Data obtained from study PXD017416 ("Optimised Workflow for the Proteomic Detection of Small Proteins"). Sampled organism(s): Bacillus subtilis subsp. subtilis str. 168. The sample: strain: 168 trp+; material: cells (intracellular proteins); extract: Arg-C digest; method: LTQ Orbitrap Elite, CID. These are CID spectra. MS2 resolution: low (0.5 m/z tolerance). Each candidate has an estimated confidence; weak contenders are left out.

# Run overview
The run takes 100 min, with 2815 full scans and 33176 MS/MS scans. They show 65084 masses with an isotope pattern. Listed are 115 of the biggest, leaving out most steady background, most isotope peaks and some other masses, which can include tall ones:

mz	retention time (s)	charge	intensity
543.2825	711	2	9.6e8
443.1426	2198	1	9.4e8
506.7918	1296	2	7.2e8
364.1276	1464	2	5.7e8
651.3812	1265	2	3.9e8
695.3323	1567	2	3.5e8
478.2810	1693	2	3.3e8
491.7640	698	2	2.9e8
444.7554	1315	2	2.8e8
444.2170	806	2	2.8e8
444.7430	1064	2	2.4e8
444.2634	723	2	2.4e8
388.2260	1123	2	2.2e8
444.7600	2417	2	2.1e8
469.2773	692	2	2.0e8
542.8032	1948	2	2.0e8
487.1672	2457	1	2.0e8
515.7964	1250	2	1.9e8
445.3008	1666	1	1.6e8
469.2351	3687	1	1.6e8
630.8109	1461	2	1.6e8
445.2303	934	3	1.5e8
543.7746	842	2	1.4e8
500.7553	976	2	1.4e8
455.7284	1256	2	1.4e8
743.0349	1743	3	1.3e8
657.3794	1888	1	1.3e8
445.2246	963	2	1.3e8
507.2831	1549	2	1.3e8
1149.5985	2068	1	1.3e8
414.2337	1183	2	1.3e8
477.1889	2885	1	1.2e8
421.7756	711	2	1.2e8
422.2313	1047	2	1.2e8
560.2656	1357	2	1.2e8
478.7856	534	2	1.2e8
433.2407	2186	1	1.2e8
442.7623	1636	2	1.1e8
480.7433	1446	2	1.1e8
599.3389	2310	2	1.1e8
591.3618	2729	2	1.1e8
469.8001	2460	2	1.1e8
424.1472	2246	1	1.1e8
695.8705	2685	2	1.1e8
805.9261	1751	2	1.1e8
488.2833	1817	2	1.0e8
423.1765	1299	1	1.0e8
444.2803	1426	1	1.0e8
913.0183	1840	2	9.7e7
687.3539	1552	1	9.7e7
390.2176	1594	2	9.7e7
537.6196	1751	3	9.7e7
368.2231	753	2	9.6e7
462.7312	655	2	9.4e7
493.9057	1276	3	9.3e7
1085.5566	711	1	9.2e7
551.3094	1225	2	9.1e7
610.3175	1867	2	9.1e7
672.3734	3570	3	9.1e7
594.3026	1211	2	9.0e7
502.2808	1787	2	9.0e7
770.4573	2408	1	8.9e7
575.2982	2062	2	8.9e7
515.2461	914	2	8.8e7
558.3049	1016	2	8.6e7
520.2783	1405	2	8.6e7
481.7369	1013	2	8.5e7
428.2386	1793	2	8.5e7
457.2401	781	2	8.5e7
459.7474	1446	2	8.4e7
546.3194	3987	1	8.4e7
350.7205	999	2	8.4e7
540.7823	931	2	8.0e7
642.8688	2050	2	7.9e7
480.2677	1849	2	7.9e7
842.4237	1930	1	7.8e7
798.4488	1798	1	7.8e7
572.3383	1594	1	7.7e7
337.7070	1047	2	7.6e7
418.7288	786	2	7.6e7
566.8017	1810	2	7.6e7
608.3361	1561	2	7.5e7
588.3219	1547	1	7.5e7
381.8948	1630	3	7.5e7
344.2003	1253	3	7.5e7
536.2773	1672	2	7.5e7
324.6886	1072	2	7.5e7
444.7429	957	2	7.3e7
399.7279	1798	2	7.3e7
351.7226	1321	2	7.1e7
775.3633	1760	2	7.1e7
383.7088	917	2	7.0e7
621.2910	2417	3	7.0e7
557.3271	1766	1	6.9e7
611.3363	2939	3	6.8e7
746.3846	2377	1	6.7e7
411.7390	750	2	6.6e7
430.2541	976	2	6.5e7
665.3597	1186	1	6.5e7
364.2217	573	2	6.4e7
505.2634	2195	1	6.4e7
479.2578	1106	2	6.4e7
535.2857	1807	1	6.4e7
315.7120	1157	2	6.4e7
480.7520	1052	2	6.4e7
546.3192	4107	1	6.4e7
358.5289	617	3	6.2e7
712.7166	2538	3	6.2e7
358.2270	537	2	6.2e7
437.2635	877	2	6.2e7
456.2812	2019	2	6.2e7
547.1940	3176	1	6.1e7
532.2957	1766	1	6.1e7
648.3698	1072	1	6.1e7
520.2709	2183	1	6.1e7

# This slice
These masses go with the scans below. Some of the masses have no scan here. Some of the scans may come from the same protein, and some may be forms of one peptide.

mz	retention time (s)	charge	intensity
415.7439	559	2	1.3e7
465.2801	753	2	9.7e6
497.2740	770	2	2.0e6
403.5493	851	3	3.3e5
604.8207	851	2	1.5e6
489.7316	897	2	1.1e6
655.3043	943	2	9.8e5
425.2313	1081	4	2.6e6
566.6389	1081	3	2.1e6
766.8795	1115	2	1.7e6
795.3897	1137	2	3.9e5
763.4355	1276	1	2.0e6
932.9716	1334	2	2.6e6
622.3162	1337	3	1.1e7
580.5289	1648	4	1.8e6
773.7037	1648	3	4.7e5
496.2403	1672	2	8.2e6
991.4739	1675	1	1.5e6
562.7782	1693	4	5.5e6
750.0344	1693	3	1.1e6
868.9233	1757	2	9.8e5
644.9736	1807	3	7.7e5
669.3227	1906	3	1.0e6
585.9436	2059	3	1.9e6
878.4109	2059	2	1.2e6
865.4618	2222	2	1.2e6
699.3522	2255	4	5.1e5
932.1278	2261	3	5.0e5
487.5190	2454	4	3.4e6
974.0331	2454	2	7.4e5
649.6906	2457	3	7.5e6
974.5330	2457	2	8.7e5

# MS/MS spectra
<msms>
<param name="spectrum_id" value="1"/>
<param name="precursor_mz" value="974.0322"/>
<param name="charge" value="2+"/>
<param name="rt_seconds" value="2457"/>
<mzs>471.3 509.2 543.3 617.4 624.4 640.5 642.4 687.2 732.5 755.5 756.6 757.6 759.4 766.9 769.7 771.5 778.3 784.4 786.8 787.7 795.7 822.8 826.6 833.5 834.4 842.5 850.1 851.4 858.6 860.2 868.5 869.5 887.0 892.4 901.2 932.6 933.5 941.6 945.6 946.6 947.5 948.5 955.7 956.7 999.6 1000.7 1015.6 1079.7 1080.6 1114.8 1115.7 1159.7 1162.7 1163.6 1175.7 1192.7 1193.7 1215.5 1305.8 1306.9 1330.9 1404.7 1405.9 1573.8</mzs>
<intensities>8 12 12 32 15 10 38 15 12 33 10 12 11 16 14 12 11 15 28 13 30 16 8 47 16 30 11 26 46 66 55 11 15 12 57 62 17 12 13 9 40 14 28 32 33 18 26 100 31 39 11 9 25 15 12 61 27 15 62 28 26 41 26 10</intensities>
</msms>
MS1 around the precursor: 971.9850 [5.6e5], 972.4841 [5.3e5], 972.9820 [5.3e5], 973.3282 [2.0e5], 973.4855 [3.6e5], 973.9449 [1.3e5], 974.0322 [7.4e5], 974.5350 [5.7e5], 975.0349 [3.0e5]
Interpretation: LDEGKVLLFVTDNEKVK, probability 0.90
From: General stress protein 17M (yflT, P80241)
Peak identities:
b5 543.3
y5 617.4
b6-H2O 624.4
b6 642.4
y6 732.5
b7 755.5
b7 13C 756.6
y14++ 795.7
y7 833.5
y7 13C 834.4
y15++ 860.2
b8 868.5
b8 13C 869.5
b16++ 901.2
y8 932.6
y8 13C 933.5
b9 1015.6
y9 1079.7
y9 13C 1080.6
b10 1114.8
b10 13C 1115.7
y10 1192.7
y10 13C 1193.7
y11 1305.8
y11 13C 1306.9
b12 1330.9
y12 1404.7
y12 13C 1405.9
b14 1573.8

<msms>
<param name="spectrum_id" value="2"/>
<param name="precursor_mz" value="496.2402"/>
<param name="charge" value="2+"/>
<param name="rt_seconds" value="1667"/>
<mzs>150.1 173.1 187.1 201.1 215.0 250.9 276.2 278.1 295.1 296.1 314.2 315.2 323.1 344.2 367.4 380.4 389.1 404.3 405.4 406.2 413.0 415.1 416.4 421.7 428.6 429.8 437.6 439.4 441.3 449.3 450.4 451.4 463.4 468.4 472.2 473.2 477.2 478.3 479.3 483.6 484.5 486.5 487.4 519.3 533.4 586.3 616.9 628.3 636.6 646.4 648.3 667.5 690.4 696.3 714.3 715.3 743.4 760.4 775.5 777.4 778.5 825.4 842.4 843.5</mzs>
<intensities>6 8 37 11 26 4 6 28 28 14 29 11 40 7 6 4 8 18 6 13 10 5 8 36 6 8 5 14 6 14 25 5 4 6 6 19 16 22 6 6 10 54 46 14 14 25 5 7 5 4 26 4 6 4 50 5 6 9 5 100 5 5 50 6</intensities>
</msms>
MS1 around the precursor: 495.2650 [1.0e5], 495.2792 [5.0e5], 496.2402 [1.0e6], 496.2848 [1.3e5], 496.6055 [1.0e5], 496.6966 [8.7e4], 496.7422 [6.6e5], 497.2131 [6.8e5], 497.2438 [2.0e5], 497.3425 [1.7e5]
Interpretation: DVEELQKM, probability 0.99
From: General stress protein 17M (yflT, P80241)
Peak identities:
y1 150.1
a2 187.1
b2 215.0
y2 278.1
b3 344.2
y3 406.2
b7++ 421.7
b4 473.2
y4 519.3
b5 586.3
y5 648.3
b6-H2O 696.3
b6 714.3
b6 13C 715.3
y6 777.4
y6 13C 778.5
b7-NH3 825.4
b7 842.4
b7 13C 843.5

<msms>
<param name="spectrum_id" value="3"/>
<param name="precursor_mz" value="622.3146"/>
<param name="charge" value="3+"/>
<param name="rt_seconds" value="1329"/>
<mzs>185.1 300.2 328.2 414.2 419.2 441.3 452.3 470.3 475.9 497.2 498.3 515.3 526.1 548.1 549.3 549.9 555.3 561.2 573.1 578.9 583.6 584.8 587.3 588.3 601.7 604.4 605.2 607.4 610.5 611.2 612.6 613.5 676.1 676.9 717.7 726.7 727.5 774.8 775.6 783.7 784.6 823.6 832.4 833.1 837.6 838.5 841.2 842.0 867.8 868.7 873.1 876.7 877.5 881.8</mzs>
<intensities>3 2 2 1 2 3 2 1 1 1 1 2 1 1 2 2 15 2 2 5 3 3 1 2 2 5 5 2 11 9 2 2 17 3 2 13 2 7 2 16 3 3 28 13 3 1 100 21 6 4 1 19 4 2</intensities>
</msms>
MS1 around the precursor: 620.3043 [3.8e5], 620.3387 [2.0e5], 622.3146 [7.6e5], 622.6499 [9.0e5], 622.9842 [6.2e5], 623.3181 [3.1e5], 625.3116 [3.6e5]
Interpretation: LADNTNANTIGAKETGFK, probability 0.99
From: General stress protein 17M (yflT, P80241)
Peak identities:
b2 185.1
y4 452.3
y16-H2O+++ or y16-NH3+++ 555.3
y11++ 583.6
b6-H2O 611.2
y13++ 676.1
y14++ 726.7
y15++ 783.7
y16-NH3++ or y16-H2O++ 832.4
y8 837.6
y8 13C 838.5
y16++ 841.2
y17++ 876.7

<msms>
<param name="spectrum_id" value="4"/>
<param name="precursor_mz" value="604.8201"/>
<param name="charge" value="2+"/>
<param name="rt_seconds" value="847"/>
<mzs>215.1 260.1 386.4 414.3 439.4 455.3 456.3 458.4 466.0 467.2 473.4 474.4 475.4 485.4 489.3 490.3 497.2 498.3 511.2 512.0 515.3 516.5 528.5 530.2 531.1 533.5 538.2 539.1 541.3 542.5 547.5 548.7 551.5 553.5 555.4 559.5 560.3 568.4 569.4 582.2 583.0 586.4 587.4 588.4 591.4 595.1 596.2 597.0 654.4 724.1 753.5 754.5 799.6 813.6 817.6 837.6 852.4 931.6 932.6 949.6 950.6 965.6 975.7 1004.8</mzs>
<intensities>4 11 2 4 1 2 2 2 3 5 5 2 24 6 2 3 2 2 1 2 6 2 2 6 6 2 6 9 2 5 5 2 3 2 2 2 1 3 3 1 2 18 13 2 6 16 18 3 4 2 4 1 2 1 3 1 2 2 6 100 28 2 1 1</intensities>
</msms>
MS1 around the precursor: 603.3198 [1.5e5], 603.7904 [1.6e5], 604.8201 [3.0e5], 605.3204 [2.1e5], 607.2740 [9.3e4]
Interpretation: MKPVVKEYTN, probability 0.99
From: General stress protein 17M (yflT, P80241)
Peak identities:
b2 260.1
b4 456.3
y8++ 475.4
b9++ 539.1
prec-H2O++ 596.2
y5 654.4
y6 753.5
y6 13C 754.5
y7 852.4
y8-H2O 931.6
y8-NH3 932.6
y8 949.6
y8 13C 950.6

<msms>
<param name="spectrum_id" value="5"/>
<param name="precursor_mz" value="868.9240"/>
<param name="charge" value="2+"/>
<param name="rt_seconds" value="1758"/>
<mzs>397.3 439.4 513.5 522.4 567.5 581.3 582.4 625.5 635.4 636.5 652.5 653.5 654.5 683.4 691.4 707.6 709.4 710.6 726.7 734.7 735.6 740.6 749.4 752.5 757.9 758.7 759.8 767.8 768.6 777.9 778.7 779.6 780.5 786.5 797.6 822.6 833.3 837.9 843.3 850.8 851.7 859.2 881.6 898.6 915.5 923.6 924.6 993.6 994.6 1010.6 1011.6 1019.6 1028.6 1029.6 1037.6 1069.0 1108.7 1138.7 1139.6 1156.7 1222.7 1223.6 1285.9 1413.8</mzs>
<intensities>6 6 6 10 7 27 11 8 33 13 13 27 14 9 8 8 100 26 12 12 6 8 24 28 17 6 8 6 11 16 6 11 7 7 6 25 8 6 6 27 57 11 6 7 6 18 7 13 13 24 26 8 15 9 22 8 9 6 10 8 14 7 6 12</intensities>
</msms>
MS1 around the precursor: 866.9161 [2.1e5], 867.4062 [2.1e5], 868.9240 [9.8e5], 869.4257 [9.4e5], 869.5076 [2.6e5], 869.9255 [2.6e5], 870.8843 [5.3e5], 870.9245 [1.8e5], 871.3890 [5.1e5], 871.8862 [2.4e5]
Interpretation: LADNTNANTIGAKETGF, probability 0.99
From: General stress protein 17M (yflT, P80241)
Peak identities:
b4-NH3 397.3
y5 581.3
y5 13C 582.4
y6-NH3 635.4
y6-NH3 13C 636.5
y6 652.5
b7-NH3 683.4
y7-H2O 691.4
y7 709.4
y7 13C 710.6
b15++ 757.9
y8 822.6
b9 915.5
y9 923.6
y9 13C 924.6
b10-H2O 1010.6
b10-NH3 1011.6
y10-H2O 1019.6
b10 1028.6
b10 13C 1029.6
y10 1037.6
y11 1108.7
b12-H2O 1138.7
b12-NH3 1139.6
b12 1156.7
y12 1222.7
y12 13C 1223.6
b14 1413.8

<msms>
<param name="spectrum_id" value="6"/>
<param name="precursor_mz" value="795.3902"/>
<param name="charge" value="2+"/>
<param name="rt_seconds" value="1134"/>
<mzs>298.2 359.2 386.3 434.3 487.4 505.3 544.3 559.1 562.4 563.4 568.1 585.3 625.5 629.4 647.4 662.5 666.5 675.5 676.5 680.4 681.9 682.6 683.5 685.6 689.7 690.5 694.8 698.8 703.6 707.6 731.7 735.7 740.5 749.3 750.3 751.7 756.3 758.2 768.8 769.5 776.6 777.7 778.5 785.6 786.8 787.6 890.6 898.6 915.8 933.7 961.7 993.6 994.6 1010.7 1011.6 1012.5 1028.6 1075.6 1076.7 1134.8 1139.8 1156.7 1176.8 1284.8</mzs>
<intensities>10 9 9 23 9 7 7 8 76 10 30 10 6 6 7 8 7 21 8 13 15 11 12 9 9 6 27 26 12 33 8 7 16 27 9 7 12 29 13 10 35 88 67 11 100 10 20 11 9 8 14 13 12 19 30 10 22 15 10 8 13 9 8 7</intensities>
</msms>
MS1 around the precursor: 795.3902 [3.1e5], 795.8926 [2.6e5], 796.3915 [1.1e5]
Against scan 5, this peptide measures about 147.07 Da lighter. The peaks in common include scan 5's b10, b12 and b15++. Moved by the same mass: that scan's y5 to 434.3 (y4 here), y6 to 505.3 (y5 here), y7 to 562.4 (y6 here), y8 to 675.5 (y7 here), y9 to 776.6 (y8 here).
Interpretation: LADNTNANTIGAKETG, probability 0.99
From: General stress protein 17M (yflT, P80241)
Peak identities:
a4 386.3
y4 434.3
a5 or y5-H2O 487.4
y5 505.3
y6-H2O 544.3
y6 562.4
y6 13C 563.4
b6 629.4
y7 675.5
y7 13C 676.5
b7-NH3 683.5
y14++ 703.6
b14++ 707.6
b15++ 758.2
y8 776.6
prec-H2O++ 786.8
y9 890.6
y10 961.7
b10-H2O 1010.7
b10-NH3 1011.6
b10-NH3 13C 1012.5
b10 1028.6
y11 1075.6
y11 13C 1076.7
b12 1156.7
y12 1176.8
b13 1284.8

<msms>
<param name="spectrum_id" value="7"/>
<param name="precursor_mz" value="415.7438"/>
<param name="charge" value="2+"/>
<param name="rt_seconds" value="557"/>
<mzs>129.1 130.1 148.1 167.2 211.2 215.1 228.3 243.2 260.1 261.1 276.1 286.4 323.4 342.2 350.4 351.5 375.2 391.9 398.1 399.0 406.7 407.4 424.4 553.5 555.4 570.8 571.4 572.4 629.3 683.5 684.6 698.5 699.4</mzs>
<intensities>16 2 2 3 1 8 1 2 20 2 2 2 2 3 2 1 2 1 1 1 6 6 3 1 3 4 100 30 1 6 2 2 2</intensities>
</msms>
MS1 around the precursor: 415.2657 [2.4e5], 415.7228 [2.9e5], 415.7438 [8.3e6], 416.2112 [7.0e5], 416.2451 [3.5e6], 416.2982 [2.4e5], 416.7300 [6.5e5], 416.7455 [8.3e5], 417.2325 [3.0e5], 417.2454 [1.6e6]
Against scan 4, this peptide measures about 378.15 Da lighter. The peaks in common include scan 4's b2. Moved by the same mass: scan 4's y5 to 276.1 (y2 here), y6 to 375.2 (y3 here), y8 to 571.4 (y5 here).
Interpretation: MKPVVKE, probability 0.98
From: General stress protein 17M (yflT, P80241)
Peak identities:
y1 148.1
b2-NH3 243.2
b2 260.1
y2 276.1
y3 375.2
prec-H2O++ 406.7
b5 555.4
y5 571.4
y5 13C 572.4
b6 683.5
b6 13C 684.6

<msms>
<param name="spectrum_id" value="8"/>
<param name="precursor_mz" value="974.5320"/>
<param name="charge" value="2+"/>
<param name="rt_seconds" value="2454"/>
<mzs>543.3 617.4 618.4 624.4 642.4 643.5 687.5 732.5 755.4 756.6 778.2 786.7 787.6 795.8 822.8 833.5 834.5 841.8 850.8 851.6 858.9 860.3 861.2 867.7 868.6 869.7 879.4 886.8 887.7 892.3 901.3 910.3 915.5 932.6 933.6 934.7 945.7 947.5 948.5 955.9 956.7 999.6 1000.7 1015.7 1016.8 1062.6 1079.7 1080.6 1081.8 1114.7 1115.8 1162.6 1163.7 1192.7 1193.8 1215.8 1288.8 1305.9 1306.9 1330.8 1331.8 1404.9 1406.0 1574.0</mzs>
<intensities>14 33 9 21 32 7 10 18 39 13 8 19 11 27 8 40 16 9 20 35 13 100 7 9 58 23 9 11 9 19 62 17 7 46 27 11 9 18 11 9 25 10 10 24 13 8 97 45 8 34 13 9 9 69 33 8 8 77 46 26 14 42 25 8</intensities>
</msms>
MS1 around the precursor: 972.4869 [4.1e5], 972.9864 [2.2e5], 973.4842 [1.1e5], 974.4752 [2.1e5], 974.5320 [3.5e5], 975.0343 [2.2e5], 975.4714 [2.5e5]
Interpretation: LDEGKVLLFVTDNEKVK via the M+1 peak, probability 0.85 / other, probability 0.15
From: General stress protein 17M (yflT, P80241)
Peak identities:
b5 543.3
y5 617.4
y5 13C 618.4
b6-H2O 624.4
b6 642.4
b6 13C 643.5
y6 732.5
b7 755.4
b7 13C 756.6
y14++ 795.8
y7 833.5
y7 13C 834.5
y15++ 860.3
b8 868.6
b8 13C 869.7
b16++ 901.3
y8-NH3 915.5
y8 932.6
y8 13C 933.6
b9 1015.7
b9 13C 1016.8
y9-NH3 1062.6
y9 1079.7
y9 13C 1080.6
b10 1114.7
b10 13C 1115.8
y10 1192.7
y10 13C 1193.8
b11 1215.8
y11-NH3 1288.8
y11 1305.9
y11 13C 1306.9
b12 1330.8
b12 13C 1331.8
y12 1404.9
y12 13C 1406.0
b14 1574.0

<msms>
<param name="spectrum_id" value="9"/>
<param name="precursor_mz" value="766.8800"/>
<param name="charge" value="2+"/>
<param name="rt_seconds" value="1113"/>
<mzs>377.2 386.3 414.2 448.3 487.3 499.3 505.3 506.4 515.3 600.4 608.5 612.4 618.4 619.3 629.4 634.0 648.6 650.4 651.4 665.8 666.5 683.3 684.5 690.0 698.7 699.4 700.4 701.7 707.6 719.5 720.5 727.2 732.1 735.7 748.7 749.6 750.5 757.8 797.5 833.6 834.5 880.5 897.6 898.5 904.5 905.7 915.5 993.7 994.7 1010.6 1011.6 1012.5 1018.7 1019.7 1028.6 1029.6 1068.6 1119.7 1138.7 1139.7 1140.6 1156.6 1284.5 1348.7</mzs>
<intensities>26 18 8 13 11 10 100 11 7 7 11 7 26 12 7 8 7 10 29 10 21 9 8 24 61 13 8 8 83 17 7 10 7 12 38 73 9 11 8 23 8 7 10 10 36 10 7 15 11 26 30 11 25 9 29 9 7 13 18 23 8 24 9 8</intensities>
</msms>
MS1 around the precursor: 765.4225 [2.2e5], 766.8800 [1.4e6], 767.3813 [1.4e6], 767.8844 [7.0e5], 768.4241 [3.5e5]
Against scan 6, this peptide measures about 57.02 Da lighter. Shared peaks include that scan's b6, b10, b12 and b14++. Moved by the same mass: that scan's y4 to 377.2 (y3 here), y5 to 448.3 (y4 here), y6 to 505.3 (y5 here), y7 to 618.4 (y6 here), y8 to 719.5 (y7 here).
Interpretation: LADNTNANTIGAKET, probability 0.99
From: General stress protein 17M (yflT, P80241)
Peak identities:
y3 377.2
a4 386.3
b4 414.2
y4 448.3
a5 or y5-H2O 487.3
y5 505.3
y5 13C 506.4
b5 515.3
y6-H2O 600.4
b6-NH3 612.4
y6 618.4
y6 13C 619.3
b6 629.4
b7-NH3 683.3
b14++ 707.6
y7 719.5
y7 13C 720.5
prec-H2O++ 757.8
b8-NH3 797.5
y8 833.6
y8 13C 834.5
b9-H2O 897.6
y9 904.5
y9 13C 905.7
b9 915.5
b10-H2O 1010.6
b10-NH3 1011.6
b10-NH3 13C 1012.5
y10 1018.7
y10 13C 1019.7
b10 1028.6
b10 13C 1029.6
b11-NH3 1068.6
y11 1119.7
b12-H2O 1138.7
b12-NH3 1139.7
b12-NH3 13C 1140.6
b12 1156.6
y13 1348.7

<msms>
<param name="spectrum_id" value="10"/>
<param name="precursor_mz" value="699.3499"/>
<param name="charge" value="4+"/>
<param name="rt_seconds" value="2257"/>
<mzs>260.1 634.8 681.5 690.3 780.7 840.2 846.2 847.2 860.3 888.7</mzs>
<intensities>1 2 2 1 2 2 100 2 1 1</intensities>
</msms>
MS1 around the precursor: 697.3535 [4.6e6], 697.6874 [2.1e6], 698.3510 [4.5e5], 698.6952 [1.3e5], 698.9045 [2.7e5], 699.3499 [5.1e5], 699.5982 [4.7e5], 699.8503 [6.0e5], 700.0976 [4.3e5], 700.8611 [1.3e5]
Interpretation: MKPVVKEYTNDEQLMKDVEELQK, probability 0.60 / other, probability 0.40
From: General stress protein 17M (yflT, P80241), if the peptide is right
Peak identities:
b2 260.1
y21+++ 846.2

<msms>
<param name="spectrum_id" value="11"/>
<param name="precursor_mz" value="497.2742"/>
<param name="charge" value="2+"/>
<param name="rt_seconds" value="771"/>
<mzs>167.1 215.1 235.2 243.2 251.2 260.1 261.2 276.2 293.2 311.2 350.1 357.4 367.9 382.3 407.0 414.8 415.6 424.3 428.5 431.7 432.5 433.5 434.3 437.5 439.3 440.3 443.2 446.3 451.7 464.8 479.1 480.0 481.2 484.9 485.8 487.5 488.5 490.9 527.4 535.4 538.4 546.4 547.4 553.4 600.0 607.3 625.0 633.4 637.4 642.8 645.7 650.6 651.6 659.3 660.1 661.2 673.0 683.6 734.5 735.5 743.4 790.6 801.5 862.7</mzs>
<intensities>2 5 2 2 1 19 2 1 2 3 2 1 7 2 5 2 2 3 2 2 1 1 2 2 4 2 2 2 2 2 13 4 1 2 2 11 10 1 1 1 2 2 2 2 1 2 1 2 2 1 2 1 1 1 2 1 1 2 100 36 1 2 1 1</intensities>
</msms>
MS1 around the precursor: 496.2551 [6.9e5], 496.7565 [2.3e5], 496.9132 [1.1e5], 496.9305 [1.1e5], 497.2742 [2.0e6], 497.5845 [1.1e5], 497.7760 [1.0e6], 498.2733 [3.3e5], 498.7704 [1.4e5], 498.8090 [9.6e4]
Against scan 7, this peptide measures about 163.06 Da heavier. Shared peaks include that scan's b2. Moved by the same mass: that scan's y1 to 311.2 (y2 here), y5 to 734.5 (y6 here).
Interpretation: MKPVVKEY, probability 0.99
From: General stress protein 17M (yflT, P80241)
Peak identities:
b2-NH3 243.2
b2 260.1
y2-H2O 293.2
y2 311.2
y6++ 367.9
y5 637.4
y6 734.5
y6 13C 735.5

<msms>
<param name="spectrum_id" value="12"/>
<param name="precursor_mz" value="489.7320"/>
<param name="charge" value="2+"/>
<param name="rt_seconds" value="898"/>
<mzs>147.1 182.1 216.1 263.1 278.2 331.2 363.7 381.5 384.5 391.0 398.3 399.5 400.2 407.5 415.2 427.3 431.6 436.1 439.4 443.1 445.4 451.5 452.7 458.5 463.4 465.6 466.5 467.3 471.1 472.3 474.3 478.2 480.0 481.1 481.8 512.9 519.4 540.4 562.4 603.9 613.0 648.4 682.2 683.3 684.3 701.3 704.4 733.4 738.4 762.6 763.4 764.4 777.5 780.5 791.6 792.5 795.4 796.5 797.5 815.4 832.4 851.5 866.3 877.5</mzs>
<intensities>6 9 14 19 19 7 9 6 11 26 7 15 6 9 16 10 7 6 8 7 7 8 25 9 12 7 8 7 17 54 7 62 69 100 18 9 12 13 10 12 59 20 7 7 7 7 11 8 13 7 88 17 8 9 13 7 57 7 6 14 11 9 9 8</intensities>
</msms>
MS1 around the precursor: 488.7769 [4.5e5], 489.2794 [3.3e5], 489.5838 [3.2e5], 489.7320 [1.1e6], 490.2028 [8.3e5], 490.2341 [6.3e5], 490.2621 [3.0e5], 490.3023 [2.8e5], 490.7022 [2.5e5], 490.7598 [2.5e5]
Interpretation: TNDEQLMK, probability 0.99
From: General stress protein 17M (yflT, P80241)
Peak identities:
y1 147.1
b2 216.1
y2 278.2
b3 331.2
y7++ 439.4
b4-NH3 443.1
prec-H2O++ 481.1
y4 519.4
y5 648.4
b6-NH3 684.3
b6 701.3
y6 763.4
y6 13C 764.4
b7-NH3 815.4
b7 832.4
y7 877.5

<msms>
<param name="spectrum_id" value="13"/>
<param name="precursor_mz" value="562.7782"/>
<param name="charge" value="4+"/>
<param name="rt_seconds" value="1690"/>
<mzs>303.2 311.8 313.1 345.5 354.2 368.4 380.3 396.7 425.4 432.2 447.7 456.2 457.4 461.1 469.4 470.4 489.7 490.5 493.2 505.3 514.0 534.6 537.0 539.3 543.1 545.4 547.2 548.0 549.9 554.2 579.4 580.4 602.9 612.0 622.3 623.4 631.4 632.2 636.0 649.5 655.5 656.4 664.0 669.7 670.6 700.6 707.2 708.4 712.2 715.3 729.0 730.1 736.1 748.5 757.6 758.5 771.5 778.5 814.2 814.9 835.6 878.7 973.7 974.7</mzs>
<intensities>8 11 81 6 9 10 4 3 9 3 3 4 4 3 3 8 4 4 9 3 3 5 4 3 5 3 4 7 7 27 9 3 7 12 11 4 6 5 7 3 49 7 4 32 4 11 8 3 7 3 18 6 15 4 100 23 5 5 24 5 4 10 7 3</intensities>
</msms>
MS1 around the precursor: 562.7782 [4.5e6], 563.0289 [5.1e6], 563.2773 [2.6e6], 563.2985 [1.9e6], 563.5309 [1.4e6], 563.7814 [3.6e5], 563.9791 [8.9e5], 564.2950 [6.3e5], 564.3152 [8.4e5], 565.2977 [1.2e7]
Interpretation: NKIHEIGFSEDEAAQFEKR, probability 0.99
From: General stress protein 17M (yflT, P80241)
Peak identities:
y2 303.2
b5++ 311.8
y5++ 354.2
b6++ 368.4
y7++ 425.4
y3 432.2
b4 493.2
y9++ 547.2
y4 579.4
y4 13C 580.4
y10++ 612.0
b5 622.3
b5 13C 623.4
y11++ 655.5
y17+++ 669.7
b12++ 700.6
y12++ 729.0
b13++ 736.1
y13++ 757.6
y6 778.5
y14++ 814.2
y15++ 878.7

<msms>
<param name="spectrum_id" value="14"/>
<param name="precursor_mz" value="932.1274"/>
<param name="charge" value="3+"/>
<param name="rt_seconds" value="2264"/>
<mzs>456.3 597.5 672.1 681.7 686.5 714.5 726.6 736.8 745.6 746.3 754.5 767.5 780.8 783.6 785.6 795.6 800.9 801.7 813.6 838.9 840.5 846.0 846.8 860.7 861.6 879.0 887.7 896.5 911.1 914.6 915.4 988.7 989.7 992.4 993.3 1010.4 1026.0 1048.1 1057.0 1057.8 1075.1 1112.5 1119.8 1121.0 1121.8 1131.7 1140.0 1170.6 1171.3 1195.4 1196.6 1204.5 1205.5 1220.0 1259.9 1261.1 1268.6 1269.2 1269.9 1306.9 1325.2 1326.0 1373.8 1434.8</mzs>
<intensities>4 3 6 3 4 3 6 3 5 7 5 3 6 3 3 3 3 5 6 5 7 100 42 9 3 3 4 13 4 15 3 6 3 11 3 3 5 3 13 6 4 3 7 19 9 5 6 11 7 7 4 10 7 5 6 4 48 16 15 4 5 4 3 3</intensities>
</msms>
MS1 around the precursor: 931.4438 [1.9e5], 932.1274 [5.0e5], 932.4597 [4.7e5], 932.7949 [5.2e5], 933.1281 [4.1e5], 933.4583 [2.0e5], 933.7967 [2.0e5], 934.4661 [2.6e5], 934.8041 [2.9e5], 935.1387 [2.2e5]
Interpretation: MKPVVKEYTNDEQLMKDVEELQK, probability 0.90
From: General stress protein 17M (yflT, P80241)
Peak identities:
b4 456.3
b7-NH3 795.6
y21+++ 846.0
y7 860.7
y7 13C 861.6
y8 988.7
y8 13C 989.7
y16++ 992.4
y9 1119.8
y18++ 1121.0
b20++ 1204.5
y20++ 1220.0
y21++ 1268.6
b12 1434.8

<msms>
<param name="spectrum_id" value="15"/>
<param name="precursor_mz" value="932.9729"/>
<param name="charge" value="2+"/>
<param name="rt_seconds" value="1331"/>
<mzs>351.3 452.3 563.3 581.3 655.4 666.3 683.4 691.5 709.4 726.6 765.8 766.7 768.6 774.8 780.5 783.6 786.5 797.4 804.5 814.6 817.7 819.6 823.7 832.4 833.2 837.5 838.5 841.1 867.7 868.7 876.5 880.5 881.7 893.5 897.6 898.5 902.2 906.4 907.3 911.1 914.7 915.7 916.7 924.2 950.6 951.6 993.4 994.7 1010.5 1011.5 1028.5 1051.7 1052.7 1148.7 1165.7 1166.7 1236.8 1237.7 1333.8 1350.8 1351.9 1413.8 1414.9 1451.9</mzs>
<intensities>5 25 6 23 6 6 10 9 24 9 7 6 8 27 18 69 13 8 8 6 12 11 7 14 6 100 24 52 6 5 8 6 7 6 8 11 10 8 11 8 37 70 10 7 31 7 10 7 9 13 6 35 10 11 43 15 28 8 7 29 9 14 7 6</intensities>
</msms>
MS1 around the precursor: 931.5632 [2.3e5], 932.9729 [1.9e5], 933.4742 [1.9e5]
Same neutral mass as scan 3, in a different charge state and at about the same time. Shared peaks include that scan's y4, y8, y14++, y15++, y16++ and y17++.
Interpretation: LADNTNANTIGAKETGFK, probability 0.99
From: General stress protein 17M (yflT, P80241)
Peak identities:
y3 351.3
y4 452.3
y5-H2O 563.3
y5 581.3
b7-NH3 683.4
y6-H2O 691.5
y6 709.4
y14++ 726.6
y7 780.5
y15++ 783.6
a8 786.5
b8-NH3 797.4
b8 814.6
y8-H2O 819.6
y8 837.5
y8 13C 838.5
y16++ 841.1
y17++ 876.5
b9-H2O 897.6
b9-NH3 898.5
prec-H2O++ 924.2
y9 950.6
y9 13C 951.6
b10-NH3 1011.5
b10 1028.5
y10 1051.7
y10 13C 1052.7
y11-NH3 1148.7
y11 1165.7
y11 13C 1166.7
y12 1236.8
y12 13C 1237.7
y13-NH3 1333.8
y13 1350.8
y13 13C 1351.9
b14 1413.8
b14 13C 1414.9
y14 1451.9

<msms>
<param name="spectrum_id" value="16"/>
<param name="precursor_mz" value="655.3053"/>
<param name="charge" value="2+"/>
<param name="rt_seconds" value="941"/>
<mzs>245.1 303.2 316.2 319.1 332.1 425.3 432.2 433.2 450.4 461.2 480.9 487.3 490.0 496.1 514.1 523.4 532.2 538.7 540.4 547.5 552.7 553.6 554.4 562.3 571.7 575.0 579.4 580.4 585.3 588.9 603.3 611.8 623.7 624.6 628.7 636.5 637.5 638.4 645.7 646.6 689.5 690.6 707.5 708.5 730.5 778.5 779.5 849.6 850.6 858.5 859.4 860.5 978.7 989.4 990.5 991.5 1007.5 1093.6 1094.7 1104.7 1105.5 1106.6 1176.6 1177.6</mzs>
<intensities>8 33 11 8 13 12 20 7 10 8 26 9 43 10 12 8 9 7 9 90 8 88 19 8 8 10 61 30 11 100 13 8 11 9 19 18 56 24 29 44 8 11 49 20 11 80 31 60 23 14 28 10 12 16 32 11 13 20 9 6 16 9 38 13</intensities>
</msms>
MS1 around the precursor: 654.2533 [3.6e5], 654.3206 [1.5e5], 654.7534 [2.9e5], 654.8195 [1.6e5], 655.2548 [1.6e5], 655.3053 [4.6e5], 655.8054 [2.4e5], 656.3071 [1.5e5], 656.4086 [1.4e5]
Compared with scan 13, this peptide measures about 938.49 Da lighter. Recurring here: that scan's y2, y3, y4, y6, y7++, y9++ and y10++.
Interpretation: SEDEAAQFEKR, probability 0.99
From: General stress protein 17M (yflT, P80241)
Peak identities:
y2 303.2
b3 332.1
y7++ 425.3
y3 432.2
b4 461.2
y8++ 490.0
b5 532.2
y9++ 547.5
y4-NH3 562.3
y4 579.4
y4 13C 580.4
b6-H2O 585.3
b6 603.3
y10++ 611.8
prec-H2O++ 646.6
y5-H2O 689.5
y5 707.5
y5 13C 708.5
y6 778.5
y6 13C 779.5
y7 849.6
y7 13C 850.6
y8 978.7
b9-H2O 989.4
b9-NH3 990.5
b9-NH3 13C 991.5
b9 1007.5
y9 1093.6
y9 13C 1094.7

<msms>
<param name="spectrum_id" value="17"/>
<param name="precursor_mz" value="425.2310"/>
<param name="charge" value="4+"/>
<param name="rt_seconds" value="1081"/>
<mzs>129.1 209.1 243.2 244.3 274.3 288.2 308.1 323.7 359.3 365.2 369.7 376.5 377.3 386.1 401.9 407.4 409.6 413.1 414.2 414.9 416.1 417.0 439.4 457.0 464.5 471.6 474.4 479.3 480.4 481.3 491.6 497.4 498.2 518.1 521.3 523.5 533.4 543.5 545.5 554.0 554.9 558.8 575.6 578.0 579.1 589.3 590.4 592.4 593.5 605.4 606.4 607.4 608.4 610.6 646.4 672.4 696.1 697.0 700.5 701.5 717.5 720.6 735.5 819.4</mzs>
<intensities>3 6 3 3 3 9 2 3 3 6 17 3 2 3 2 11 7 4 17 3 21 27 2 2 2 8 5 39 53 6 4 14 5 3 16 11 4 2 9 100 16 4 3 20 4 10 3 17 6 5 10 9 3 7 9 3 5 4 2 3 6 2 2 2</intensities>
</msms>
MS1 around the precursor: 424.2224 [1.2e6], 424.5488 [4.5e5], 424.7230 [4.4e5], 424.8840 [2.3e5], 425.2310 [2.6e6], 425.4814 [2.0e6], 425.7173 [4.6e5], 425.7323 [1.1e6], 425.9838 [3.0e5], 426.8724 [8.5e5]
Interpretation: HAVGNIFNKKGDELR, probability 0.99
From: General stress protein 17M (yflT, P80241)
Peak identities:
b2 209.1
y2 288.2
b4 365.2
y10+++ 407.4
b5 479.3
y8++ 480.4
y13+++ 497.4
y14+++ 521.3
y9++ 554.0
y5 589.3
y5 13C 590.4
b6 592.4
b6 13C 593.5
y12++ 696.1
y6 717.5

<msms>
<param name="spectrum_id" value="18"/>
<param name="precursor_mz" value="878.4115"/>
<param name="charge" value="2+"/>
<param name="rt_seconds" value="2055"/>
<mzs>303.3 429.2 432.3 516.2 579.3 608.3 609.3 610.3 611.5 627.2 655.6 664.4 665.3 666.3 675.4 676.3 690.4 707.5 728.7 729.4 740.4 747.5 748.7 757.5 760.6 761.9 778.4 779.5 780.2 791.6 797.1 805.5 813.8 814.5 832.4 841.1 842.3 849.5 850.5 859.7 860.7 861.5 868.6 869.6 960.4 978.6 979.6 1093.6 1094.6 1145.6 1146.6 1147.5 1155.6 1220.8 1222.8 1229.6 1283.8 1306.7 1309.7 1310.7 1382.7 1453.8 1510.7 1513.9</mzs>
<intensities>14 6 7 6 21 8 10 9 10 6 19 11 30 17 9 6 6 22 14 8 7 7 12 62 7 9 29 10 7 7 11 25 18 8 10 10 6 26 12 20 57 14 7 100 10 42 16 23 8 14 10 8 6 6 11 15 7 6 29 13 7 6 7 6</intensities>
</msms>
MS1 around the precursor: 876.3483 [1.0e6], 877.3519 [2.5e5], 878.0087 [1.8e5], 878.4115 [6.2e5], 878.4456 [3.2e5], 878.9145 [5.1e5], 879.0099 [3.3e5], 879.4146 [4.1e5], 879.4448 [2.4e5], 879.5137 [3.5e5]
Against scan 16, this peptide measures about 446.21 Da heavier. The peaks in common include scan 16's y2, y3, y4, y5, y7, y8 and y9. Shifted by that mass: that scan's b9 to 1453.8 (b13 here).
Interpretation: EIGFSEDEAAQFEKR, probability 0.99
From: General stress protein 17M (yflT, P80241)
Peak identities:
y2 303.3
b4-H2O 429.2
y3 432.3
b5-H2O 516.2
y4 579.3
y11++ 655.6
y5-NH3 690.4
y5 707.5
y13++ 757.5
b7 or y6 778.4
b14++ 791.6
y7-NH3 832.4
y7 849.5
y7 13C 850.5
prec-H2O++ 869.6
b9-H2O 960.4
y8 978.6
y8 13C 979.6
y9 1093.6
y9 13C 1094.6
y10 1222.8
b12-H2O 1306.7
y11 1309.7
y11 13C 1310.7
b13 1453.8
y13 1513.9

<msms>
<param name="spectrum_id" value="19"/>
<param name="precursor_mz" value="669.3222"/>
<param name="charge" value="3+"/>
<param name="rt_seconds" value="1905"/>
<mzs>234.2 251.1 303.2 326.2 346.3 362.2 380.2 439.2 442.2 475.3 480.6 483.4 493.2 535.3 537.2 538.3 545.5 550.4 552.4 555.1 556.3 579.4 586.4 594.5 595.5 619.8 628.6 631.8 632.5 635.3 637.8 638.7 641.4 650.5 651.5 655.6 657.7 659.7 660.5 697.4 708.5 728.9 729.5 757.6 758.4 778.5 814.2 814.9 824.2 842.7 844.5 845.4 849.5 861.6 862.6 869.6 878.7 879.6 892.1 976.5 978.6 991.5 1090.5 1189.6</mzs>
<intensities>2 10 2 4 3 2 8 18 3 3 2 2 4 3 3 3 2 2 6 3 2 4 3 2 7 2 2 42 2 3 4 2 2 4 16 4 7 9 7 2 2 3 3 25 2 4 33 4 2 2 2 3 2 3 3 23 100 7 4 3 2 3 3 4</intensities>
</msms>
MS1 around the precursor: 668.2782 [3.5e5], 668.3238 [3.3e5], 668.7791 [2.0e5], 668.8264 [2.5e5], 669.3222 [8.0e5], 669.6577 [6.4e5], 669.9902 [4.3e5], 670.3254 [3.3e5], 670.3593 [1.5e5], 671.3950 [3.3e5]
Relative to scan 13, the neutral mass is about 242.14 Da lighter. Recurring here: scan 13's y2, y6, y12++, y13++, y14++ and y15++. Shifted by that mass: scan 13's b4 to 251.1 (b2 here), b5 to 380.2 (b3 here).
Interpretation: IHEIGFSEDEAAQFEKR, probability 0.99
From: General stress protein 17M (yflT, P80241)
Peak identities:
b2 251.1
y2 303.2
b3-H2O 362.2
b3 380.2
b4-H2O 475.3
b4 493.2
b5 550.4
y16+++ 631.8
b12++ 650.5
b6 697.4
y12++ 728.9
y13++ 757.6
y6 778.5
y14++ 814.2
y7 849.5
y15-H2O++ 869.6
y15++ 878.7
y8 978.6

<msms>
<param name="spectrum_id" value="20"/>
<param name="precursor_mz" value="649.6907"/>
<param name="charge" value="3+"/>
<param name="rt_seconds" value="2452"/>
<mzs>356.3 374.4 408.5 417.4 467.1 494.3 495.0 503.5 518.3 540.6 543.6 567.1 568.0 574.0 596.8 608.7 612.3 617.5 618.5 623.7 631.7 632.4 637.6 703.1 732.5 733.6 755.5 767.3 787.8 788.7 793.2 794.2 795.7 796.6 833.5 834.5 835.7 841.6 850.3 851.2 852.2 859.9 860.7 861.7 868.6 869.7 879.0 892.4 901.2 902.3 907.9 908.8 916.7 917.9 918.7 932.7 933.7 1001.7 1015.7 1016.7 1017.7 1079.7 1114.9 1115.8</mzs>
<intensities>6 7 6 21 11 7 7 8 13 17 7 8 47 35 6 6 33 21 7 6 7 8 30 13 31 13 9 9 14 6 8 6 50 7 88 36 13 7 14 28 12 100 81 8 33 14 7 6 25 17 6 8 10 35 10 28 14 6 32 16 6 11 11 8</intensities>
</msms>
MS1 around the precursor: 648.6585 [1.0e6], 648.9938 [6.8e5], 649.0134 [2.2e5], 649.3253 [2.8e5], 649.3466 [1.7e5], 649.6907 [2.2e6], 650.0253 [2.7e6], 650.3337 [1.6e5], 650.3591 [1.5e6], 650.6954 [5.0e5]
The same neutral mass as scan 1, in a different charge state and at about the same time. Recurring here: scan 1's b16++, y5, y6, y7, y8, y9, y14++ and y15++.
Interpretation: LDEGKVLLFVTDNEKVK, probability 0.90
From: General stress protein 17M (yflT, P80241)
Peak identities:
y3-H2O 356.3
y3 374.4
y7++ 417.4
y8++ 467.1
y4 503.5
y9++ 540.6
y15+++ 574.0
y10++ 596.8
y16+++ 612.3
y5 617.5
y5 13C 618.5
y12++ 703.1
y6 732.5
y6 13C 733.6
b7 755.5
y13++ 767.3
b14++ 787.8
y14++ 795.7
y7 833.5
y7 13C 834.5
y15++ 859.9
b8 868.6
b8 13C 869.7
b16++ 901.2
y16-H2O++ 908.8
y16++ 917.9
y8 932.7
y8 13C 933.7
b9 1015.7
b9 13C 1016.7
y9 1079.7
b10 1114.9
b10 13C 1115.8

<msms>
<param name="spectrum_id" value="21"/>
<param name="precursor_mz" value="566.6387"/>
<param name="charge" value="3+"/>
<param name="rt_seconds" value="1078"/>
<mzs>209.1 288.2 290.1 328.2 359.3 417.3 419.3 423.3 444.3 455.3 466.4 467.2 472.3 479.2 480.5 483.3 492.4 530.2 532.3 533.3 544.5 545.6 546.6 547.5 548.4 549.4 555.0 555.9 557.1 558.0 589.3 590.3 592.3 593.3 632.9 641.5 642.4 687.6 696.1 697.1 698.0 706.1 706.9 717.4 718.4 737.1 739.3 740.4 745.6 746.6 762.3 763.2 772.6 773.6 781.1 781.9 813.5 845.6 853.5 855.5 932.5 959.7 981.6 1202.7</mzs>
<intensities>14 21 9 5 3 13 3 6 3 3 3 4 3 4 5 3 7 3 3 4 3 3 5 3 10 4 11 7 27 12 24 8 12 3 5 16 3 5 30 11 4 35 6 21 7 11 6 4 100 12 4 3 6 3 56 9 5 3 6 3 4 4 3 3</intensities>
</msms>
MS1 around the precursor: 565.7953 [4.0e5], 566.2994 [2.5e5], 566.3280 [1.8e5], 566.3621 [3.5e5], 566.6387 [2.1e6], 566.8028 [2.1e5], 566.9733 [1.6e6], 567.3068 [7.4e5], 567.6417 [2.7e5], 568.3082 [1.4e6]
Same neutral mass as scan 17, at another charge and at about the same time. Recurring here: scan 17's b2, b5, b6, y2, y5, y6, y8++ and y12++.
Interpretation: HAVGNIFNKKGDELR, probability 0.99
From: General stress protein 17M (yflT, P80241)
Peak identities:
b2 209.1
y2 288.2
b3-H2O 290.1
y6++ 359.3
y3 417.3
y7++ 423.3
b5 479.2
y8++ 480.5
y4 532.3
y5 589.3
y5 13C 590.3
b6 592.3
b6 13C 593.3
b12++ 641.5
y12++ 696.1
b13++ 706.1
y6 717.4
y6 13C 718.4
b7 739.3
b7 13C 740.4
y13++ 745.6
b14++ 762.3
y14++ 781.1
y7 845.6
b8 853.5
y8 959.7
b9 981.6

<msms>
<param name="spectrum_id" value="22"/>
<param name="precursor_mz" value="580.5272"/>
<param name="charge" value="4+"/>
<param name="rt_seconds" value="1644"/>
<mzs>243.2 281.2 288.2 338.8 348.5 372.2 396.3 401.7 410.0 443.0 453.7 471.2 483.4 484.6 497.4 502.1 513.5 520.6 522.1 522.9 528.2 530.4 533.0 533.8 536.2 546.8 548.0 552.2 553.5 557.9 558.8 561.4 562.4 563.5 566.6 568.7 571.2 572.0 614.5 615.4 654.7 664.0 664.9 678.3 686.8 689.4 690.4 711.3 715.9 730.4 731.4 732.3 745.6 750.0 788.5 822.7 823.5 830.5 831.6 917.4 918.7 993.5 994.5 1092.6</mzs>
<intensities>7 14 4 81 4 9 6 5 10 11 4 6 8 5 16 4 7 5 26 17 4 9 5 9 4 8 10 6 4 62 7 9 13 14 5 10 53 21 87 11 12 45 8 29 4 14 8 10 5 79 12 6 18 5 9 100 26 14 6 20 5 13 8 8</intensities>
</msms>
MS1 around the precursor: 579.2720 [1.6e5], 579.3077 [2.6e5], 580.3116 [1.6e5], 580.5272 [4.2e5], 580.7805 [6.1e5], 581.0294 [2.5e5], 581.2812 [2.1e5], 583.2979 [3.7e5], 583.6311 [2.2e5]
Interpretation: MGVAKEDVYVLAHDDDRTER, probability 0.99
From: General stress protein 17M (yflT, P80241)
Peak identities:
y4++ 281.2
b3 288.2
y5++ 338.8
y6++ 396.3
y10+++ 410.0
y11+++ 443.0
b9++ or y12+++ 497.4
y13+++ 530.4
b10++ 546.8
y9++ 557.9
y4 561.4
y14+++ 568.7
y10++ 614.5
y16+++ 654.7
y11++ 664.0
y17+++ 678.3
y18+++ 711.3
y19+++ 730.4
y12++ 745.6
b15++ 822.7
b8 830.5
b8 13C 831.6
y15++ 917.4
b9 993.5
b9 13C 994.5
b10 1092.6

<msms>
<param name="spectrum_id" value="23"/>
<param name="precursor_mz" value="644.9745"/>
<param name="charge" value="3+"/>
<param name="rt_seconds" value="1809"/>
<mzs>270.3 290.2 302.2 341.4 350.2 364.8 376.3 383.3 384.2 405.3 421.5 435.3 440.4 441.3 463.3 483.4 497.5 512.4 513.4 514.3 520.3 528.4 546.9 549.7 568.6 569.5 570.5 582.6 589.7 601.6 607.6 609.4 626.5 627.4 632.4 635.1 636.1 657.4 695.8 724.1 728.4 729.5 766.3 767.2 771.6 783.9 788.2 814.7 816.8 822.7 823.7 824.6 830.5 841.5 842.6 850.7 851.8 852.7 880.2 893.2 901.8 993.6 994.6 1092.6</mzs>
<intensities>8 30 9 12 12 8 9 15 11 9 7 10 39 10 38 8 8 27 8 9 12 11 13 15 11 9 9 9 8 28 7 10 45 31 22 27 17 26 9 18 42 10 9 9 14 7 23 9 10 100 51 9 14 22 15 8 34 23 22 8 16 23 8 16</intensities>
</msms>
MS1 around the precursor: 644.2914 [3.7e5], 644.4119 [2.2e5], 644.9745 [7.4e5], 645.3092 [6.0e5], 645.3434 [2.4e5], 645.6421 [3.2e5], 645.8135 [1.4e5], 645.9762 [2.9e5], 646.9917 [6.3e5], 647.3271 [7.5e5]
Relative to scan 22, the neutral mass is about 386.18 Da lighter. Shared peaks include scan 22's b8, b9, b10, b10++ and b15++. Moved by the same mass, divided by the ion's charge: that scan's y9++ to 364.8 (y6++ here), y10++ to 421.5 (y7++ here), y15++ to 724.1 (y12++ here), y17+++ to 549.7 (y14+++ here).
Interpretation: MGVAKEDVYVLAHDDDR, probability 0.99
From: General stress protein 17M (yflT, P80241)
Peak identities:
b3-H2O 270.3
y2 290.2
y6++ 364.8
y3 405.3
y7++ 421.5
b9++ 497.5
y4 520.3
b10++ 546.9
y14+++ 549.7
y5 657.4
y12++ 724.1
y6 728.4
y6 13C 729.5
y13++ 788.2
b15++ 822.7
b8 830.5
y7 841.5
b16++ 880.2
y16++ 901.8
b9 993.6
b9 13C 994.6
b10 1092.6

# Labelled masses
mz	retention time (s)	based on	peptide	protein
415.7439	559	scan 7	MKPVVKE	yflT
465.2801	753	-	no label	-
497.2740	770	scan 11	MKPVVKEY	yflT
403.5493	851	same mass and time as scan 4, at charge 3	MKPVVKEYTN	yflT
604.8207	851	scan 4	MKPVVKEYTN	yflT
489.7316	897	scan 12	TNDEQLMK	yflT
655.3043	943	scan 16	SEDEAAQFEKR	yflT
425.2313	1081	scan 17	HAVGNIFNKKGDELR	yflT
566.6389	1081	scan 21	HAVGNIFNKKGDELR	yflT
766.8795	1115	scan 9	LADNTNANTIGAKET	yflT
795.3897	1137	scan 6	LADNTNANTIGAKETG	yflT
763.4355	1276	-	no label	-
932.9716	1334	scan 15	LADNTNANTIGAKETGFK	yflT
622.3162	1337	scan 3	LADNTNANTIGAKETGFK	yflT
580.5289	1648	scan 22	MGVAKEDVYVLAHDDDRTER	yflT
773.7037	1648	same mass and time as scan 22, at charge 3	MGVAKEDVYVLAHDDDRTER	yflT
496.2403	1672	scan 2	DVEELQKM	yflT
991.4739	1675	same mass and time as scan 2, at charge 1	DVEELQKM	yflT
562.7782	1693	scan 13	NKIHEIGFSEDEAAQFEKR	yflT
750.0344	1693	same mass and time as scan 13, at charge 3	NKIHEIGFSEDEAAQFEKR	yflT
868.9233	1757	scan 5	LADNTNANTIGAKETGF	yflT
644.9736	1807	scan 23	MGVAKEDVYVLAHDDDR	yflT
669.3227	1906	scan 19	IHEIGFSEDEAAQFEKR	yflT
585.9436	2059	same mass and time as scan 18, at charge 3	EIGFSEDEAAQFEKR	yflT
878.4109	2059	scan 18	EIGFSEDEAAQFEKR	yflT
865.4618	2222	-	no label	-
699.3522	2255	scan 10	MKPVVKEYTNDEQLMKDVEELQK (uncertain)	yflT, if the peptide is right
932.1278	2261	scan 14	MKPVVKEYTNDEQLMKDVEELQK	yflT
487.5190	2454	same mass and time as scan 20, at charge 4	LDEGKVLLFVTDNEKVK	yflT
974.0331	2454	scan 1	LDEGKVLLFVTDNEKVK	yflT
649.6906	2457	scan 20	LDEGKVLLFVTDNEKVK	yflT
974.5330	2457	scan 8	LDEGKVLLFVTDNEKVK via the M+1 peak	yflT

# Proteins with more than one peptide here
- Scans 1, 2, 3, 4, 5, 6, 7, 8, 9, 11, 12, 13, 14, 15, 16, 17, 18, 19, 20, 21, 22 and 23: 18 peptides of General stress protein 17M (yflT, P80241). These scans cover residues 1-112 of its 115 residues. Scan 10 may belong here too.